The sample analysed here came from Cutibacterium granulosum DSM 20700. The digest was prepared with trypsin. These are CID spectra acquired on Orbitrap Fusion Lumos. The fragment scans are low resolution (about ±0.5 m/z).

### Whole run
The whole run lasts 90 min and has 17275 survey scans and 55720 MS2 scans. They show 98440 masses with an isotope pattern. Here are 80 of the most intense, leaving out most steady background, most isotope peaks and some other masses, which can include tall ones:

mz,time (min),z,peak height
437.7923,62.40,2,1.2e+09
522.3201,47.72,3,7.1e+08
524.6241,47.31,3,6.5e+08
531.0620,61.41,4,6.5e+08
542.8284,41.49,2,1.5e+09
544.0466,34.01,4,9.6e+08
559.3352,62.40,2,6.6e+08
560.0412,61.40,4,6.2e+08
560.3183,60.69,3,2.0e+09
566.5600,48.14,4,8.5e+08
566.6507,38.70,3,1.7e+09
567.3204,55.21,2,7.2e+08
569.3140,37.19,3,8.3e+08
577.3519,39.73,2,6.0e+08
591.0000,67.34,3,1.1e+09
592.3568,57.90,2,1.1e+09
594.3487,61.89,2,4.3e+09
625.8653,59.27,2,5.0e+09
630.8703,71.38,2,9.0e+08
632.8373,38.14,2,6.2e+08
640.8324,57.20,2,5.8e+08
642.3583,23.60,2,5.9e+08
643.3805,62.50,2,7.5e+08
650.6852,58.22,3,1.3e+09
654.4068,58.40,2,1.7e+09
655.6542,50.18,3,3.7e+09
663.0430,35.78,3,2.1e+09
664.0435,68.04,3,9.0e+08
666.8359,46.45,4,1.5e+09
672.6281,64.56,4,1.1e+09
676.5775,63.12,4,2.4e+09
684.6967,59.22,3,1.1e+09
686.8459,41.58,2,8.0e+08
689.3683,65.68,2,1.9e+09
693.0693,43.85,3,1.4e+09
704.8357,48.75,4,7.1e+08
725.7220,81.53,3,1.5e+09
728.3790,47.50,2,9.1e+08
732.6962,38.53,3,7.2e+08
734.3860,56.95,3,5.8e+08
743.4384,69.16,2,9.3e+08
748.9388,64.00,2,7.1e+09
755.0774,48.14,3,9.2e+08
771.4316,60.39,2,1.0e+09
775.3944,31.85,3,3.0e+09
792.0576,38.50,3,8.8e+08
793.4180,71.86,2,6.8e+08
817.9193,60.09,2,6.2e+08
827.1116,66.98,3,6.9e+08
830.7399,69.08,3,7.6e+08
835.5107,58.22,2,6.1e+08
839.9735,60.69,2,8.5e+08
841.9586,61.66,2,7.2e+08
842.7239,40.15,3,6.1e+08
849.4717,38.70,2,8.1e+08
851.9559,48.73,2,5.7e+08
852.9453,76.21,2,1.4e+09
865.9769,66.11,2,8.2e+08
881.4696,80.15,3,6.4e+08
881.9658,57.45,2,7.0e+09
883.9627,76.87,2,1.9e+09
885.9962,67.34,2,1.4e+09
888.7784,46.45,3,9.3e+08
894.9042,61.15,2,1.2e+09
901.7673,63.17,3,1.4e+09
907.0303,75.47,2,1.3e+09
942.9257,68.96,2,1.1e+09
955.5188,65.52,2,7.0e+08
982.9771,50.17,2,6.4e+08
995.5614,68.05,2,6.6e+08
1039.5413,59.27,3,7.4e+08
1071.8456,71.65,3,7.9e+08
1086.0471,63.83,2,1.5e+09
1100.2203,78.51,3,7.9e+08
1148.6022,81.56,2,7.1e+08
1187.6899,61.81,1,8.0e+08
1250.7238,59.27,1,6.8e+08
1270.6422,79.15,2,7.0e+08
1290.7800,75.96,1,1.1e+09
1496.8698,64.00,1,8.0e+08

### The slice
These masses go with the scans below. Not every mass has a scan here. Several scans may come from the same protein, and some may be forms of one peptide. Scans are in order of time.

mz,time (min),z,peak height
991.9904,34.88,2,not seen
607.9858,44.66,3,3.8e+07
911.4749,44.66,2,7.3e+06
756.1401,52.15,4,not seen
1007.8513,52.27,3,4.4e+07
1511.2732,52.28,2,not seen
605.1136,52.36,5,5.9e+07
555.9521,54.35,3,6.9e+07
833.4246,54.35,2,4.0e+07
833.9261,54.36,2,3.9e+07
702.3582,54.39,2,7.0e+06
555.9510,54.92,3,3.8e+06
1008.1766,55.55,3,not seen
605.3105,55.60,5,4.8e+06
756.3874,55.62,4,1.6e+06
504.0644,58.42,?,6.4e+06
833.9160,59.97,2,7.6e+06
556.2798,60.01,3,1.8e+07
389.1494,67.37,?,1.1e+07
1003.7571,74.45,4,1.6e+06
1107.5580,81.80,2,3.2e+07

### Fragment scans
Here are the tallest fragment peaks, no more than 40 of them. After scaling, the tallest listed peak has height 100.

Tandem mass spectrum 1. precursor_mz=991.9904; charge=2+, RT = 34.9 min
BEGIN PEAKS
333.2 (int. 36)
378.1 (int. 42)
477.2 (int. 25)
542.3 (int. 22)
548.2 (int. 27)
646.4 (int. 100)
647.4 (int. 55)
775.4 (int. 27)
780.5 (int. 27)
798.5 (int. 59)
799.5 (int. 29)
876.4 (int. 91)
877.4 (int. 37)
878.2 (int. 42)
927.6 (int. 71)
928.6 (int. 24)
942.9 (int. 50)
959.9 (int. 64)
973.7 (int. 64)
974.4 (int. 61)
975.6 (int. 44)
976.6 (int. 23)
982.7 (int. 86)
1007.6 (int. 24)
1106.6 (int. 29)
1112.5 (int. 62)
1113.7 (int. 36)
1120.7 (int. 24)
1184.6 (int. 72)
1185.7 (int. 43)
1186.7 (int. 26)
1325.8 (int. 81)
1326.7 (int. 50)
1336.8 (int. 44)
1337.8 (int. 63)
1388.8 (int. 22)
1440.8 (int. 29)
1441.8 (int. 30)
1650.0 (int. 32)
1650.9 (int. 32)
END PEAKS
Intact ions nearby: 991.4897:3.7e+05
Peak annotations: none
Proposed sequence: no reliable match

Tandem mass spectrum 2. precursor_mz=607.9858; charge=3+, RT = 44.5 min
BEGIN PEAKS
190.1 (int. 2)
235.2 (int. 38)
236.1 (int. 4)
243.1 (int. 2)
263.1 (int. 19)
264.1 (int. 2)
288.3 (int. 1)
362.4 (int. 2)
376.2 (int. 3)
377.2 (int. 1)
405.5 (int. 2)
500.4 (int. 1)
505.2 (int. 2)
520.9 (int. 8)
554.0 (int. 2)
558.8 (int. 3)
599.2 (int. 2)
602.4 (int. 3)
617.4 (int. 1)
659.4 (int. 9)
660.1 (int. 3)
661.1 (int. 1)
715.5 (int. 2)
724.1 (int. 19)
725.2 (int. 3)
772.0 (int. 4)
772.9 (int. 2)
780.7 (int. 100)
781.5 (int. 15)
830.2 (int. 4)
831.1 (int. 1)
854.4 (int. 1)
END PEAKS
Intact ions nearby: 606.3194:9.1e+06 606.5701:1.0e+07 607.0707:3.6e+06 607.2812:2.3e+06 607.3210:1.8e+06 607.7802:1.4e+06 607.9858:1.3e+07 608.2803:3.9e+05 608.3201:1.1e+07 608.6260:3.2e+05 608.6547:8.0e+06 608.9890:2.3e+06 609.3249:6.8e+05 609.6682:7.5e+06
Peak annotations:
mz,ion
558.8,y9(2+)
659.4,y11(2+) +NS
724.1,y12(2+) +E
780.7,y13(2+) +L
520.9,y13(3+)
830.2,y14(2+) +V
554.0,y14(3+)
263.1,b2 +YV
376.2,b3 +L
235.2,a2
377.2,b3 13C
Proposed sequence: YVLENSGHLSFPFRR (very strong, 99%)
Source protein: Histidine--tRNA ligase (L860_04225, A0A9X5LV86)

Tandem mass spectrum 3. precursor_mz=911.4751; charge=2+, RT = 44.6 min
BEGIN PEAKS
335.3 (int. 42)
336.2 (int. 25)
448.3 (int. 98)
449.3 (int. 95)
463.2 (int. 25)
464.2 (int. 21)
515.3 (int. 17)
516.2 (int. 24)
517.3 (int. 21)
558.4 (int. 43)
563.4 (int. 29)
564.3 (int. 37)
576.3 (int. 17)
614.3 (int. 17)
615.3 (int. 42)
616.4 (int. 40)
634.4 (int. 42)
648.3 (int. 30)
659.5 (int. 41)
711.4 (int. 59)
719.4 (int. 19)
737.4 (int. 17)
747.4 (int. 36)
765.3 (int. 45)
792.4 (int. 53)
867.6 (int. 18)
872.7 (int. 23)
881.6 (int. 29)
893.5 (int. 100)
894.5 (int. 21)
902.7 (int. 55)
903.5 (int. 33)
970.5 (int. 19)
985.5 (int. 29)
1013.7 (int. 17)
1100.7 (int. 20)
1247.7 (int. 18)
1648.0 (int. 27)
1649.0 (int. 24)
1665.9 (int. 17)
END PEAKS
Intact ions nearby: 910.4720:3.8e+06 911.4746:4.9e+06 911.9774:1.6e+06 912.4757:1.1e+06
Peak annotations:
mz,ion
659.5,y11(2+)
1013.7,b9
1100.7,b10 +S
1247.7,b11 +F
1648.0,b14 +PFR
792.4,y6-NH3
985.5,a9
902.7,p-H2O(2+)
1649.0,b14 13C
Proposed sequence: YVLENSGHLSFPFRR (strong, 90%)
Source protein: Histidine--tRNA ligase (L860_04225, A0A9X5LV86)

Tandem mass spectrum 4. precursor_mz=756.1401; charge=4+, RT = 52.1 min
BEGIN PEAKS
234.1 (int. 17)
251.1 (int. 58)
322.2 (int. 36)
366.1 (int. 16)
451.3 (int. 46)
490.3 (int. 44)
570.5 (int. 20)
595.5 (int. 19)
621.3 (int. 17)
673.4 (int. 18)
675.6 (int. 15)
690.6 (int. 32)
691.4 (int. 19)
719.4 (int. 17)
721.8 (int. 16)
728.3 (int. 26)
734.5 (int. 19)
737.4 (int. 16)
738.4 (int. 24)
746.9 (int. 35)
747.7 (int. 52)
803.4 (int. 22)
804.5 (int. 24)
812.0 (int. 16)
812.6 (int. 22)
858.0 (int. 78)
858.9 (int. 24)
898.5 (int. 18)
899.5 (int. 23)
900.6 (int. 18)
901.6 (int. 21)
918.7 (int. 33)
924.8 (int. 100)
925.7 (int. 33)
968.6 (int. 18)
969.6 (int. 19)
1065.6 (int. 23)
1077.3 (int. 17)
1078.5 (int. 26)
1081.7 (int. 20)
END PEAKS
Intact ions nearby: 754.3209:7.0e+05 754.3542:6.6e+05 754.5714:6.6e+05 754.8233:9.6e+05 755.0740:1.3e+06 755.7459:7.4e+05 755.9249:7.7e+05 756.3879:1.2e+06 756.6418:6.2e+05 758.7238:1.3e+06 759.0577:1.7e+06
Peak annotations:
mz,ion
490.3,y4
690.6,y6 +TV
803.4,y7 +L
918.7,y8 +D
1065.6,y9 +F
858.0,y23(3+)
924.8,y25(3+) +AE
251.1,b2 +LH
322.2,b3 +A
451.3,b4 +E
734.5,b7 +PGE
673.4,y6-NH3
812.0,y14(2+) or b22(3+)
901.6,y8-NH3 or b17-H2O(2+)
691.4,y6 13C
Proposed sequence: LHAEPGEKPNPNDHLGLHFDLTVPFAR (strong, 90%)
Source protein: Histidine--tRNA ligase (L860_04225, A0A9X5LV86)

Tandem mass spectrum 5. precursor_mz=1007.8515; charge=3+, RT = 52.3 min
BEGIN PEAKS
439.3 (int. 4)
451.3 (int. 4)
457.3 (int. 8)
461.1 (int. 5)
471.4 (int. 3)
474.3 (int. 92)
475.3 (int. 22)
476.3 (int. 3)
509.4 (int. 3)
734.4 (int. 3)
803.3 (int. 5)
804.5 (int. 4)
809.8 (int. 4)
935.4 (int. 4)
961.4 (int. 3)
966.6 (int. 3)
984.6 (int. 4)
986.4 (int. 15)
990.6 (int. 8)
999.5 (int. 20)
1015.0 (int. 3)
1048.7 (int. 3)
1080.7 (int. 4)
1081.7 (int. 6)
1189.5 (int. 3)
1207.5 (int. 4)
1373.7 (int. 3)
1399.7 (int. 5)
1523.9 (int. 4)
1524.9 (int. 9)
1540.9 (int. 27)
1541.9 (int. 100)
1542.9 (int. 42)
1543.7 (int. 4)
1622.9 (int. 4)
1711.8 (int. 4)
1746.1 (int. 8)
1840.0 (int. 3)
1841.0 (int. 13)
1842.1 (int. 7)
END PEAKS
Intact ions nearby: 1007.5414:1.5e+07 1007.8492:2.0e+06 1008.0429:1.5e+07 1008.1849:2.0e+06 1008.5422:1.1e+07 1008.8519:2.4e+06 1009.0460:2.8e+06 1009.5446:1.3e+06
Peak annotations:
mz,ion
1622.9,y14
1080.7,y19(2+)
451.3,b4
734.4,b7 +PGE
1399.7,b13
Proposed sequence: LHAEPGEKPNPNDHLGLHFDLTVPFAR (weak, 60%); or another sequence or form (weak, 40%)
Source protein: Histidine--tRNA ligase (L860_04225, A0A9X5LV86), if the peptide is right

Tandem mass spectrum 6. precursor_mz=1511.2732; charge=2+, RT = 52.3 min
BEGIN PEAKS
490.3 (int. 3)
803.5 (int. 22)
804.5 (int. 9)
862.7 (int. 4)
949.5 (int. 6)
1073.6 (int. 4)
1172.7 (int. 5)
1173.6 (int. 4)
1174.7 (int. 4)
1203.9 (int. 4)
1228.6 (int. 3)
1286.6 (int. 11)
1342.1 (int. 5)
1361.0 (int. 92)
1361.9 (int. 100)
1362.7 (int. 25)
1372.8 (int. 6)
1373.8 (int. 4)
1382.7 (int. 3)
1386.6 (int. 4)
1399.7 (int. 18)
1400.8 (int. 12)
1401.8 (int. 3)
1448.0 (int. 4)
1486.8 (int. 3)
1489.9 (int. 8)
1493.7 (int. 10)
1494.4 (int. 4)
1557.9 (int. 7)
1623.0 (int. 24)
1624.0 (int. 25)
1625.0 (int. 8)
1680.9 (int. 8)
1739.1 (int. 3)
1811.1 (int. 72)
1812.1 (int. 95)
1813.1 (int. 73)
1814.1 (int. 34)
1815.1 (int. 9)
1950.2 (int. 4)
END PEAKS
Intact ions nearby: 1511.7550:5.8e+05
Peak annotations:
mz,ion
490.3,y4
803.5,y7 +LTV
1372.8,y12
1623.0,y14 +HL
1286.6,y23(2+)
1073.6,b10
1399.7,b13 +PND
1228.6,y22-H2O(2+)
1382.7,b13-NH3
804.5,y7 13C
1373.8,y12 13C
1400.8,b13 13C
1624.0,y14 13C
Proposed sequence: LHAEPGEKPNPNDHLGLHFDLTVPFAR (strong, 90%)
Source protein: Histidine--tRNA ligase (L860_04225, A0A9X5LV86)

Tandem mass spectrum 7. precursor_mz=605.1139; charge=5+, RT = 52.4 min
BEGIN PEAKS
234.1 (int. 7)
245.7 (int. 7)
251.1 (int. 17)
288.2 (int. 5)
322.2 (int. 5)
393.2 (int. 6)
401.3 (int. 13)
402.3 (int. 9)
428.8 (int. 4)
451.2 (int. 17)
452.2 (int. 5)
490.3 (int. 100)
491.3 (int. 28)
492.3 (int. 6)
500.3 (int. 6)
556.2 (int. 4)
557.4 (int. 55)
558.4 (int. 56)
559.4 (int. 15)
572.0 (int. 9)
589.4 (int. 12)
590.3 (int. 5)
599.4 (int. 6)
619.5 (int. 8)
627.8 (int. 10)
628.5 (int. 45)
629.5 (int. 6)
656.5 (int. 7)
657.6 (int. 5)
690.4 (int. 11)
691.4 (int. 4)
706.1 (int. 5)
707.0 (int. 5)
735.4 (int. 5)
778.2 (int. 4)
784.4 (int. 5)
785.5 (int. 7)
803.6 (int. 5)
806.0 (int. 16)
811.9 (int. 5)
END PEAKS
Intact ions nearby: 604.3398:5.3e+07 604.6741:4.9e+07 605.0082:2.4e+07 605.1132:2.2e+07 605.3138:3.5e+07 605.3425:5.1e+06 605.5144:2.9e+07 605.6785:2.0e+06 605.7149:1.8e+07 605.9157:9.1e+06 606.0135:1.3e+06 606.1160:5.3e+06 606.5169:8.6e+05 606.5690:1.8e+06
Same neutral mass as scan 4, at another charge and at about the same time. Recurring here: that scan's b2, b3, b4, y4, y6 and y7.
Peak annotations:
mz,ion
393.2,y3 +FAR
490.3,y4 +P
245.7,y4(2+)
589.4,y5 +V
690.4,y6 +T
803.6,y7 +L
251.1,b2 +LH
322.2,b3 +A
451.2,b4 +E
785.5,y7-H2O
452.2,b4 13C
491.3,y4 13C
590.3,y5 13C
Proposed sequence: LHAEPGEKPNPNDHLGLHFDLTVPFAR (very strong, 99%)
Source protein: Histidine--tRNA ligase (L860_04225, A0A9X5LV86)

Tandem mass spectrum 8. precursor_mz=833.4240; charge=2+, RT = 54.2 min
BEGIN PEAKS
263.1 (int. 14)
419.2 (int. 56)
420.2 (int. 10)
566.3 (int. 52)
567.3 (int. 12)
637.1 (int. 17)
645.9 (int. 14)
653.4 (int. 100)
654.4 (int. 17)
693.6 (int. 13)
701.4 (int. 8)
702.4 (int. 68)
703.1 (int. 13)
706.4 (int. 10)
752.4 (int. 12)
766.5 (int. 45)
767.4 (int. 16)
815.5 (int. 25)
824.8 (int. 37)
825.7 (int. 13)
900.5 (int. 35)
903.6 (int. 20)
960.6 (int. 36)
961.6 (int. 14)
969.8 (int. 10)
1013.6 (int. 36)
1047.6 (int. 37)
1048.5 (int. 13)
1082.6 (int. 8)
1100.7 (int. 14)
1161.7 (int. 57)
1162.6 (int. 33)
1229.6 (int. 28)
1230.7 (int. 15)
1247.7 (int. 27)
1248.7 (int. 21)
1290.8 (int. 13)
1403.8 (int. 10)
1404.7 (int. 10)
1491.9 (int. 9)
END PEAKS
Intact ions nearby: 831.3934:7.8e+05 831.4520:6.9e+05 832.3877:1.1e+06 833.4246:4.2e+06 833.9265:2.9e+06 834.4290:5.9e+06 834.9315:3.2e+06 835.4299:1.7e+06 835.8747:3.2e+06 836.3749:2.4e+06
Compared with scan 2, the neutral mass is about 156.10 Da lighter. Shared peaks include scan 2's b2. Shifted by that mass, divided by the ion's charge: scan 2's y12(2+) to 645.9 (y11(2+) here), y13(2+) to 702.4 (y12(2+) here).
Peak annotations:
mz,ion
419.2,y3 +PFR
566.3,y4 +F
653.4,y5 +S
766.5,y6 +L
903.6,y7 +H
960.6,y8 +G
1047.6,y9 +S
1161.7,y10 +N
1290.8,y11 +E
645.9,y11(2+)
1403.8,y12 +L
702.4,y12(2+)
263.1,b2 +YV
706.4,b6
900.5,b8 +GH
1013.6,b9 +L
1100.7,b10 +S
1247.7,b11 +F
1491.9,b13 +PF
637.1,y11-H2O(2+)
693.6,y12-H2O(2+)
1082.6,b10-H2O
1229.6,b11-H2O
824.8,p-H2O(2+)
420.2,y3 13C
567.3,y4 13C
654.4,y5 13C
767.4,y6 13C
961.6,y8 13C
1048.5,y9 13C
1162.6,y10 13C
1248.7,b11 13C
1404.7,y12 13C
Proposed sequence: YVLENSGHLSFPFR (very strong, 99%)
Source protein: Histidine--tRNA ligase (L860_04225, A0A9X5LV86)

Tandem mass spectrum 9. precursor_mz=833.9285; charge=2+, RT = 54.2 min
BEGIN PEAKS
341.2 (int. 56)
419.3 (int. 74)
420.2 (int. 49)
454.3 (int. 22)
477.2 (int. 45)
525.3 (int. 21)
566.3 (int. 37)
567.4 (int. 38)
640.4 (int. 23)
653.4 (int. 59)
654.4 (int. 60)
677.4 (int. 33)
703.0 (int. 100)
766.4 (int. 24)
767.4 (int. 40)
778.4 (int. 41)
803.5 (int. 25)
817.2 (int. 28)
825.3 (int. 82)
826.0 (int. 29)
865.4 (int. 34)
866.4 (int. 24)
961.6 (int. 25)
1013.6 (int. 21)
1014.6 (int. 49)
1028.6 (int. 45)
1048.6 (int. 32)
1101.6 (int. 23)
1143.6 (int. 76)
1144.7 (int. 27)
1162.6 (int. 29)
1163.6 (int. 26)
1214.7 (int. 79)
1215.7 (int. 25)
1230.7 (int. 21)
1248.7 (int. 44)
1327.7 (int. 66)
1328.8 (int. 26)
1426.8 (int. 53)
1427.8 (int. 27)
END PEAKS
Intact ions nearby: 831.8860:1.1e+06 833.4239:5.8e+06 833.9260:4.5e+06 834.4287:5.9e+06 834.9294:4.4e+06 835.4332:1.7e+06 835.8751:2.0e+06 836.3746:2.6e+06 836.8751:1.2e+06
Relative to scan 8, this peptide measures about 1.01 Da heavier. The peaks in common include that scan's y3, y4, y5 and y6.
Peak annotations:
mz,ion
419.3,y3 +PFR
566.3,y4 +F
653.4,y5 +S
766.4,y6 +L
1162.6,y10
703.0,y12(2+) +LE
1014.6,b9
1101.6,b10 +S
1248.7,b11 +F
1230.7,b11-H2O
1327.7,b12-H2O
825.3,p-H2O(2+)
1163.6,y10 13C
1328.8,b12-H2O 13C
Proposed sequence: YVLEN[Deamidated]SGHLSFPFR (weak, 55%); or another sequence or form (weak, 45%)
Source protein: Histidine--tRNA ligase (L860_04225, A0A9X5LV86), if the peptide is right

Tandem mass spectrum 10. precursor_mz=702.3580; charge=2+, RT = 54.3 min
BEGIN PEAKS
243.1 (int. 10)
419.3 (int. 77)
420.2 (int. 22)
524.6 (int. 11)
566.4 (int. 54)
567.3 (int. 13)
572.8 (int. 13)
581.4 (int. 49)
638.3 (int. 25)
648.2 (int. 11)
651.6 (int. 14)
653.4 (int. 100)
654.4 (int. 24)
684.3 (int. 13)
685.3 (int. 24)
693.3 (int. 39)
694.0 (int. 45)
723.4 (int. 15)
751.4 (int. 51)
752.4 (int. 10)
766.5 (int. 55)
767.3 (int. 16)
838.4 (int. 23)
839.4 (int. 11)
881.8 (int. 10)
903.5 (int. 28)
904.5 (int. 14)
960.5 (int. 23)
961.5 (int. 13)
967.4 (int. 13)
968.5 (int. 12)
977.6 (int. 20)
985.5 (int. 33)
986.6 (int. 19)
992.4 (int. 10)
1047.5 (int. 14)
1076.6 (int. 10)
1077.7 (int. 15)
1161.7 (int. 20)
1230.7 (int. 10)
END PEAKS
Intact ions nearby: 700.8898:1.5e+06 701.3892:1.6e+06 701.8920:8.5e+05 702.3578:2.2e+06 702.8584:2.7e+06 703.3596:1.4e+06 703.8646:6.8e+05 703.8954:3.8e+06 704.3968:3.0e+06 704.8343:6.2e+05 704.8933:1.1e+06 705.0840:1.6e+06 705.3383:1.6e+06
Against scan 8, the neutral mass is about 262.13 Da lighter. The two peak together, so the shorter may have broken off the longer in the ion source. Shared peaks include scan 8's y3, y4, y5, y6, y7, y8, y9 and y10. Shifted by that mass: scan 8's b8 to 638.3 (b6 here), b9 to 751.4 (b7 here), b10 to 838.4 (b8 here), b11 to 985.5 (b9 here).
Peak annotations:
mz,ion
419.3,y3 +PFR
566.4,y4 +F
653.4,y5 +S
766.5,y6 +L
903.5,y7 +H
960.5,y8 +G
1047.5,y9 +S
524.6,y9(2+)
1161.7,y10 +N
581.4,y10(2+)
243.1,b2 +LE
638.3,b6
751.4,b7 +L
838.4,b8 +S
985.5,b9 +F
723.4,a7
693.3,p-H2O(2+)
420.2,y3 13C
567.3,y4 13C
654.4,y5 13C
752.4,b7 13C
767.3,y6 13C
839.4,b8 13C
904.5,y7 13C
961.5,y8 13C
986.6,b9 13C
Proposed sequence: LENSGHLSFPFR (very strong, 99%)
Source protein: Histidine--tRNA ligase (L860_04225, A0A9X5LV86)

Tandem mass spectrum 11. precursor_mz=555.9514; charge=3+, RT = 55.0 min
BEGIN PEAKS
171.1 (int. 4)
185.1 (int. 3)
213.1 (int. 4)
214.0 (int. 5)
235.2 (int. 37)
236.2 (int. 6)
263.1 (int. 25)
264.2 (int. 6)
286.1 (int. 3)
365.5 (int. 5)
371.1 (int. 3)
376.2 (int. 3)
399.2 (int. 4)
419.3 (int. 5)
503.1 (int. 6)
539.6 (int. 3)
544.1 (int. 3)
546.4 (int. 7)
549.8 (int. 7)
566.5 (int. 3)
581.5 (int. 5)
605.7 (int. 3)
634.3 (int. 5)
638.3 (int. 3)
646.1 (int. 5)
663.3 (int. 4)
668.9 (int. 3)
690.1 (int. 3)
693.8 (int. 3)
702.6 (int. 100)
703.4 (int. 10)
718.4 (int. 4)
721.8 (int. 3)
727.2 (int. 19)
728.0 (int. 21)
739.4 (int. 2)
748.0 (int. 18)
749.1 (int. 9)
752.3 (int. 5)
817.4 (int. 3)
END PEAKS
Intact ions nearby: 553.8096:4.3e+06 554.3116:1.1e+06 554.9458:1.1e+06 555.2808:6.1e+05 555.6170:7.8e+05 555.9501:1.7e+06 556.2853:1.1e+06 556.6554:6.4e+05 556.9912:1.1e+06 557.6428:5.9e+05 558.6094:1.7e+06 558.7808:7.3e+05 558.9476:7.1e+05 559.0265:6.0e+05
The same neutral mass as scan 8, at another charge. The peaks in common include scan 8's b2, y3, y4 and y12(2+).
Peak annotations:
mz,ion
419.3,y3 +PFR
566.5,y4 +F
702.6,y12(2+)
263.1,b2 +YV
376.2,b3 +L
235.2,a2
Proposed sequence: YVLENSGHLSFPFR (strong, 90%)
Source protein: Histidine--tRNA ligase (L860_04225, A0A9X5LV86)

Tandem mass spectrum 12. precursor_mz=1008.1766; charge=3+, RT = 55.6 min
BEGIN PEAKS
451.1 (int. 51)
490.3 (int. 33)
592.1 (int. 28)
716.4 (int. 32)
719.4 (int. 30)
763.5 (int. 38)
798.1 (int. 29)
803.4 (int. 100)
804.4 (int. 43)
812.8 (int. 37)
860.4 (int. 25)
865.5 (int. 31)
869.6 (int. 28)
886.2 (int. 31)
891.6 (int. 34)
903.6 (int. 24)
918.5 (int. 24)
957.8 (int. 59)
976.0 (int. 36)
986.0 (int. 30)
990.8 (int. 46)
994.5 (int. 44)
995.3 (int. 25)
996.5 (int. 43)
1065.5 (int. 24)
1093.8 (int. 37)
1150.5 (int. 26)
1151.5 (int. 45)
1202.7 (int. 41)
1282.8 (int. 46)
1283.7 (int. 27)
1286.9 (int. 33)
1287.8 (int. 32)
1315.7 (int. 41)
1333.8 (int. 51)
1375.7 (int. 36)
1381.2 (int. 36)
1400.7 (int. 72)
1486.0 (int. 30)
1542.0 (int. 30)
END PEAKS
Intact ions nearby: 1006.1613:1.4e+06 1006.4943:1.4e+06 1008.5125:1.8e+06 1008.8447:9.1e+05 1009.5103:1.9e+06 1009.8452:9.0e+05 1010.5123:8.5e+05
Against scan 7, this peptide measures about 0.97 Da heavier. The peaks in common include that scan's b4, y4 and y7.
Peak annotations:
mz,ion
490.3,y4
803.4,y7 +LTV
918.5,y8 +D
1065.5,y9 +F
1202.7,y10 +H
1315.7,y11 +L
1486.0,y13 +LG
869.6,y15(2+) +DH
1286.9,y23(2+)
451.1,b4
1400.7,b13
860.4,y15-H2O(2+)
716.4,b7-H2O
804.4,y7 13C
Proposed sequence: LHAEPGEKPNPN[Deamidated]DHLGLHFDLTVPFAR (weak, 60%); or LHAEPGEKPN[Deamidated]PNDHLGLHFDLTVPFAR (very weak, 20%); or another sequence or form (very weak, 20%)
Source protein: Histidine--tRNA ligase (L860_04225, A0A9X5LV86)

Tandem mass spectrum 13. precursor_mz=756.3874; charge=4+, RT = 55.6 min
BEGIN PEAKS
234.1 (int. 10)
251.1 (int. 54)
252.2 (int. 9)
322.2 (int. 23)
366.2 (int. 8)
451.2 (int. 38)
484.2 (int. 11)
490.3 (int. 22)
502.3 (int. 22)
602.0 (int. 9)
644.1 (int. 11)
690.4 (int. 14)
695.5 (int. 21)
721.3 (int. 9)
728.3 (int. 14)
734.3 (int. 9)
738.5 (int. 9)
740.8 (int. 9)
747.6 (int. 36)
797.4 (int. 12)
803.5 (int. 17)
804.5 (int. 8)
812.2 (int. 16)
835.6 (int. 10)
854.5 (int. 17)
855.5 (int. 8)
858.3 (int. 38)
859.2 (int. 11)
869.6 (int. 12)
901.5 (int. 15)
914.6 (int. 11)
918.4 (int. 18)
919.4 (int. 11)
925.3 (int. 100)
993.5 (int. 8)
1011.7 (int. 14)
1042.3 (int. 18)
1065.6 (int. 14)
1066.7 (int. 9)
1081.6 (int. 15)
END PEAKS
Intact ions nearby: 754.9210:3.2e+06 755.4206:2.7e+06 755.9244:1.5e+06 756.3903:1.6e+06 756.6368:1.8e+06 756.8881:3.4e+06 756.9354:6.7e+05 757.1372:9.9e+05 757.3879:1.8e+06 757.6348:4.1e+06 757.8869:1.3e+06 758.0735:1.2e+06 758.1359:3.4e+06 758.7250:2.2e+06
Peak annotations:
mz,ion
490.3,y4
690.4,y6 +TV
803.5,y7 +L
918.4,y8 +D
1065.6,y9 +F
869.6,y15(2+)
721.3,y19(3+)
858.3,y23(3+)
251.1,b2 +LH
322.2,b3 +A
451.2,b4 +E
734.3,b7 +PGE
854.5,b16(2+)
812.2,y14(2+) or b22(3+)
901.5,y8-NH3 or y24(3+)
804.5,y7 13C
919.4,y8 13C
1066.7,y9 13C
Proposed sequence: LHAEPGEKPNPN[Deamidated]DHLGLHFDLTVPFAR (very weak, 25%); or LHAEPGEKPN[Deamidated]PNDHLGLHFDLTVPFAR (very weak, 15%); or another sequence or form (weak, 60%)
Source protein: Histidine--tRNA ligase (L860_04225, A0A9X5LV86), if the peptide is right

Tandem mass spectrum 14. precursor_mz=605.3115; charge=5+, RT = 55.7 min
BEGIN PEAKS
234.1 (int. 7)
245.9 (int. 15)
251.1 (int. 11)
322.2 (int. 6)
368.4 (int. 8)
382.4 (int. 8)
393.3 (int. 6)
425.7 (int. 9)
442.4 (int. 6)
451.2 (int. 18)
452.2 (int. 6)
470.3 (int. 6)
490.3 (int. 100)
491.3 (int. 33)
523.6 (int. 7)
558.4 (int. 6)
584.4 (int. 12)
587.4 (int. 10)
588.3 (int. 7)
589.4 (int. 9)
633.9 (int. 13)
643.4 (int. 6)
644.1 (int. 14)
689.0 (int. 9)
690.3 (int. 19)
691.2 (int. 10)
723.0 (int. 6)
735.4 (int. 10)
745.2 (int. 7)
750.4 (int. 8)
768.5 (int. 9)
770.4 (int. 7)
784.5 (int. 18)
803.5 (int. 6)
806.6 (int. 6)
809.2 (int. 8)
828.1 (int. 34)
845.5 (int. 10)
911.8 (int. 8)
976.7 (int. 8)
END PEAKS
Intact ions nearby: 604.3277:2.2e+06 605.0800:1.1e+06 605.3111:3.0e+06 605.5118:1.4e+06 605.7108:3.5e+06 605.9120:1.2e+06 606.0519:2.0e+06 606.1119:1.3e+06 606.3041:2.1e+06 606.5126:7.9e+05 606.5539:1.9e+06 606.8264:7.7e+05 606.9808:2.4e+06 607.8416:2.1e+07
Peak annotations:
mz,ion
393.3,y3 +FAR
490.3,y4 +P
245.9,y4(2+)
589.4,y5 +V
690.3,y6 +T
803.5,y7 +L
689.0,y18(3+)
251.1,b2 +LH
322.2,b3 +A
451.2,b4 +E
643.4,b12(2+)
452.2,b4 13C
491.3,y4 13C
691.2,y6 13C
Proposed sequence: LHAEPGEKPNPN[Deamidated]DHLGLHFDLTVPFAR (very weak, 35%); or LHAEPGEKPN[Deamidated]PNDHLGLHFDLTVPFAR (very weak, 20%); or LHAEPGEKPNPNDHLGLHFDLTVPFAR selected as M+1 (very weak, 10%); or another sequence or form (very weak, 35%)
Source protein: Histidine--tRNA ligase (L860_04225, A0A9X5LV86), if the peptide is right

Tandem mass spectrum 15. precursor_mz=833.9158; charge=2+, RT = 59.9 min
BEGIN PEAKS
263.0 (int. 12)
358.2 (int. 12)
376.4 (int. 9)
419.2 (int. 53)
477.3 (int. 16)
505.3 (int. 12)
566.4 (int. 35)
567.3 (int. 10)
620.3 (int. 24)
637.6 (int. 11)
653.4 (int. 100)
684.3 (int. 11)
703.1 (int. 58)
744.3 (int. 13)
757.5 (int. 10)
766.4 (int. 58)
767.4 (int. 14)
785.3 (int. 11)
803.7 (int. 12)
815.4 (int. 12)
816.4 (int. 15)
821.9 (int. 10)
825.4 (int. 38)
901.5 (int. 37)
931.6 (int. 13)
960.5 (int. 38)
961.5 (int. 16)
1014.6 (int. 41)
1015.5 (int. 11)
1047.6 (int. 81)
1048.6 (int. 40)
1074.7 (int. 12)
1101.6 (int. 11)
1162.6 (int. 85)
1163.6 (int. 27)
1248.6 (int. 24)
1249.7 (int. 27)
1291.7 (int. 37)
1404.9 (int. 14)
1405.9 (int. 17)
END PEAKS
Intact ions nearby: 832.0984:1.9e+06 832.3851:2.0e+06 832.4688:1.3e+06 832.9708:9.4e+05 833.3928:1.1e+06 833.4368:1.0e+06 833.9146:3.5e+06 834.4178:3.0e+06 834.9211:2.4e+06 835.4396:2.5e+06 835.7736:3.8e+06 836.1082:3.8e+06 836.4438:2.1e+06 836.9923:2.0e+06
Relative to scan 8, this peptide measures about 0.98 Da heavier. Recurring here: that scan's y3, y4, y5, y6, y8 and y9.
Peak annotations:
mz,ion
419.2,y3 +PFR
566.4,y4 +F
653.4,y5 +S
766.4,y6 +L
960.5,y8 +GH
1047.6,y9 +S
1162.6,y10 +N[Deamidated]
1291.7,y11 +E
1404.9,y12 +L
703.1,y12(2+)
376.4,b3 +YVL
505.3,b4 +E
620.3,b5 +N[Deamidated]
901.5,b8 +SGH
1014.6,b9 +L
1101.6,b10 +S
1248.6,b11 +F
358.2,b3-H2O
477.3,a4
825.4,p-H2O(2+)
567.3,y4 13C
767.4,y6 13C
961.5,y8 13C
1015.5,b9 13C
1048.6,y9 13C
1163.6,y10 13C
Proposed sequence: YVLEN[Deamidated]SGHLSFPFR (very strong, 99%)
Source protein: Histidine--tRNA ligase (L860_04225, A0A9X5LV86)

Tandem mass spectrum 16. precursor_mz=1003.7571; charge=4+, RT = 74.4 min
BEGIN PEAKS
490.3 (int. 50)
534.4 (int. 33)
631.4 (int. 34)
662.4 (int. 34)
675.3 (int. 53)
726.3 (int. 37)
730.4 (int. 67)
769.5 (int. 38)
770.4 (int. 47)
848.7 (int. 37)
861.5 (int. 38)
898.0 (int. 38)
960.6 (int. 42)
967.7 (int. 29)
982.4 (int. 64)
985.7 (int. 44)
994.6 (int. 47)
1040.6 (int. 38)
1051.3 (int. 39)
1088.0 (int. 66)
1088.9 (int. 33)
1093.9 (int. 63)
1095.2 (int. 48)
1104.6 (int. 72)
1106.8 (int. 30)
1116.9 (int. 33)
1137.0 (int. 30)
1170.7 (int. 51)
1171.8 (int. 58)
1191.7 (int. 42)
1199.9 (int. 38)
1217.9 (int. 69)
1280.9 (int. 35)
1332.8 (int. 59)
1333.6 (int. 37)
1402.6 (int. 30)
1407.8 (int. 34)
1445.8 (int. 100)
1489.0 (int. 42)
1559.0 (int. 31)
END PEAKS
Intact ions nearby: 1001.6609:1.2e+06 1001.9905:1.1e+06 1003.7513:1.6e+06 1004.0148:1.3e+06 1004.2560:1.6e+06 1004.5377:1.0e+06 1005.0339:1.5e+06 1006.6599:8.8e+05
Peak annotations:
mz,ion
730.4,y6
861.5,y7 +M
960.6,y8 +V
1170.7,y10 +PL
1093.9,y19(2+)
1280.9,y23(2+)
726.3,b12(2+)
Proposed sequence: YREFTQADIDIVGSETLAEHHDIEAPLVMLEALER selected as M+1 (weak, 60%); or another sequence or form (weak, 40%)
Source protein: Histidine--tRNA ligase (L860_04225, A0A9X5LV86), if the peptide is right

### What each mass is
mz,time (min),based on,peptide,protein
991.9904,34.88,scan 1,unknown,-
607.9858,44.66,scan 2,YVLENSGHLSFPFRR,Histidine--tRNA ligase (A0A9X5LV86)
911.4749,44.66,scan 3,YVLENSGHLSFPFRR,Histidine--tRNA ligase (A0A9X5LV86)
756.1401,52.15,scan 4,LHAEPGEKPNPNDHLGLHFDLTVPFAR,Histidine--tRNA ligase (A0A9X5LV86)
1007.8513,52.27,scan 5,LHAEPGEKPNPNDHLGLHFDLTVPFAR (uncertain),"Histidine--tRNA ligase (A0A9X5LV86), if the peptide is right"
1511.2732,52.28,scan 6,LHAEPGEKPNPNDHLGLHFDLTVPFAR,Histidine--tRNA ligase (A0A9X5LV86)
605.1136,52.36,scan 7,LHAEPGEKPNPNDHLGLHFDLTVPFAR,Histidine--tRNA ligase (A0A9X5LV86)
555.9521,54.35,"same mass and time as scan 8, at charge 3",YVLENSGHLSFPFR,Histidine--tRNA ligase (A0A9X5LV86)
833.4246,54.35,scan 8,YVLENSGHLSFPFR,Histidine--tRNA ligase (A0A9X5LV86)
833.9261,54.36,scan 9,YVLEN[Deamidated]SGHLSFPFR (uncertain),"Histidine--tRNA ligase (A0A9X5LV86), if the peptide is right"
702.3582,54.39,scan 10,LENSGHLSFPFR,Histidine--tRNA ligase (A0A9X5LV86)
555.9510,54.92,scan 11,YVLENSGHLSFPFR,Histidine--tRNA ligase (A0A9X5LV86)
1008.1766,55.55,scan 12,LHAEPGEKPNPN[Deamidated]DHLGLHFDLTVPFAR (site uncertain),Histidine--tRNA ligase (A0A9X5LV86)
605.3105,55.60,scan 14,LHAEPGEKPNPN[Deamidated]DHLGLHFDLTVPFAR (only a guess),"Histidine--tRNA ligase (A0A9X5LV86), if the peptide is right"
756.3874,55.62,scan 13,LHAEPGEKPNPN[Deamidated]DHLGLHFDLTVPFAR (only a guess),"Histidine--tRNA ligase (A0A9X5LV86), if the peptide is right"
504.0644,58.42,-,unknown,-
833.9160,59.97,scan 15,YVLEN[Deamidated]SGHLSFPFR,Histidine--tRNA ligase (A0A9X5LV86)
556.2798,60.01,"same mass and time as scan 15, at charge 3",YVLEN[Deamidated]SGHLSFPFR,Histidine--tRNA ligase (A0A9X5LV86)
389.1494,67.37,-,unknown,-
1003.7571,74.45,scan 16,YREFTQADIDIVGSETLAEHHDIEAPLVMLEALER selected as M+1 (uncertain),"Histidine--tRNA ligase (A0A9X5LV86), if the peptide is right"
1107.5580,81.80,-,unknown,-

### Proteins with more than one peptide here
- Scans 2, 3, 4, 6, 7, 8, 10, 11, 12 and 15: 4 peptides of Histidine--tRNA ligase (L860_04225, A0A9X5LV86). These scans cover residues 67-108 of its 454 residues. Scans 5, 9, 13, 14 and 16 may belong here too.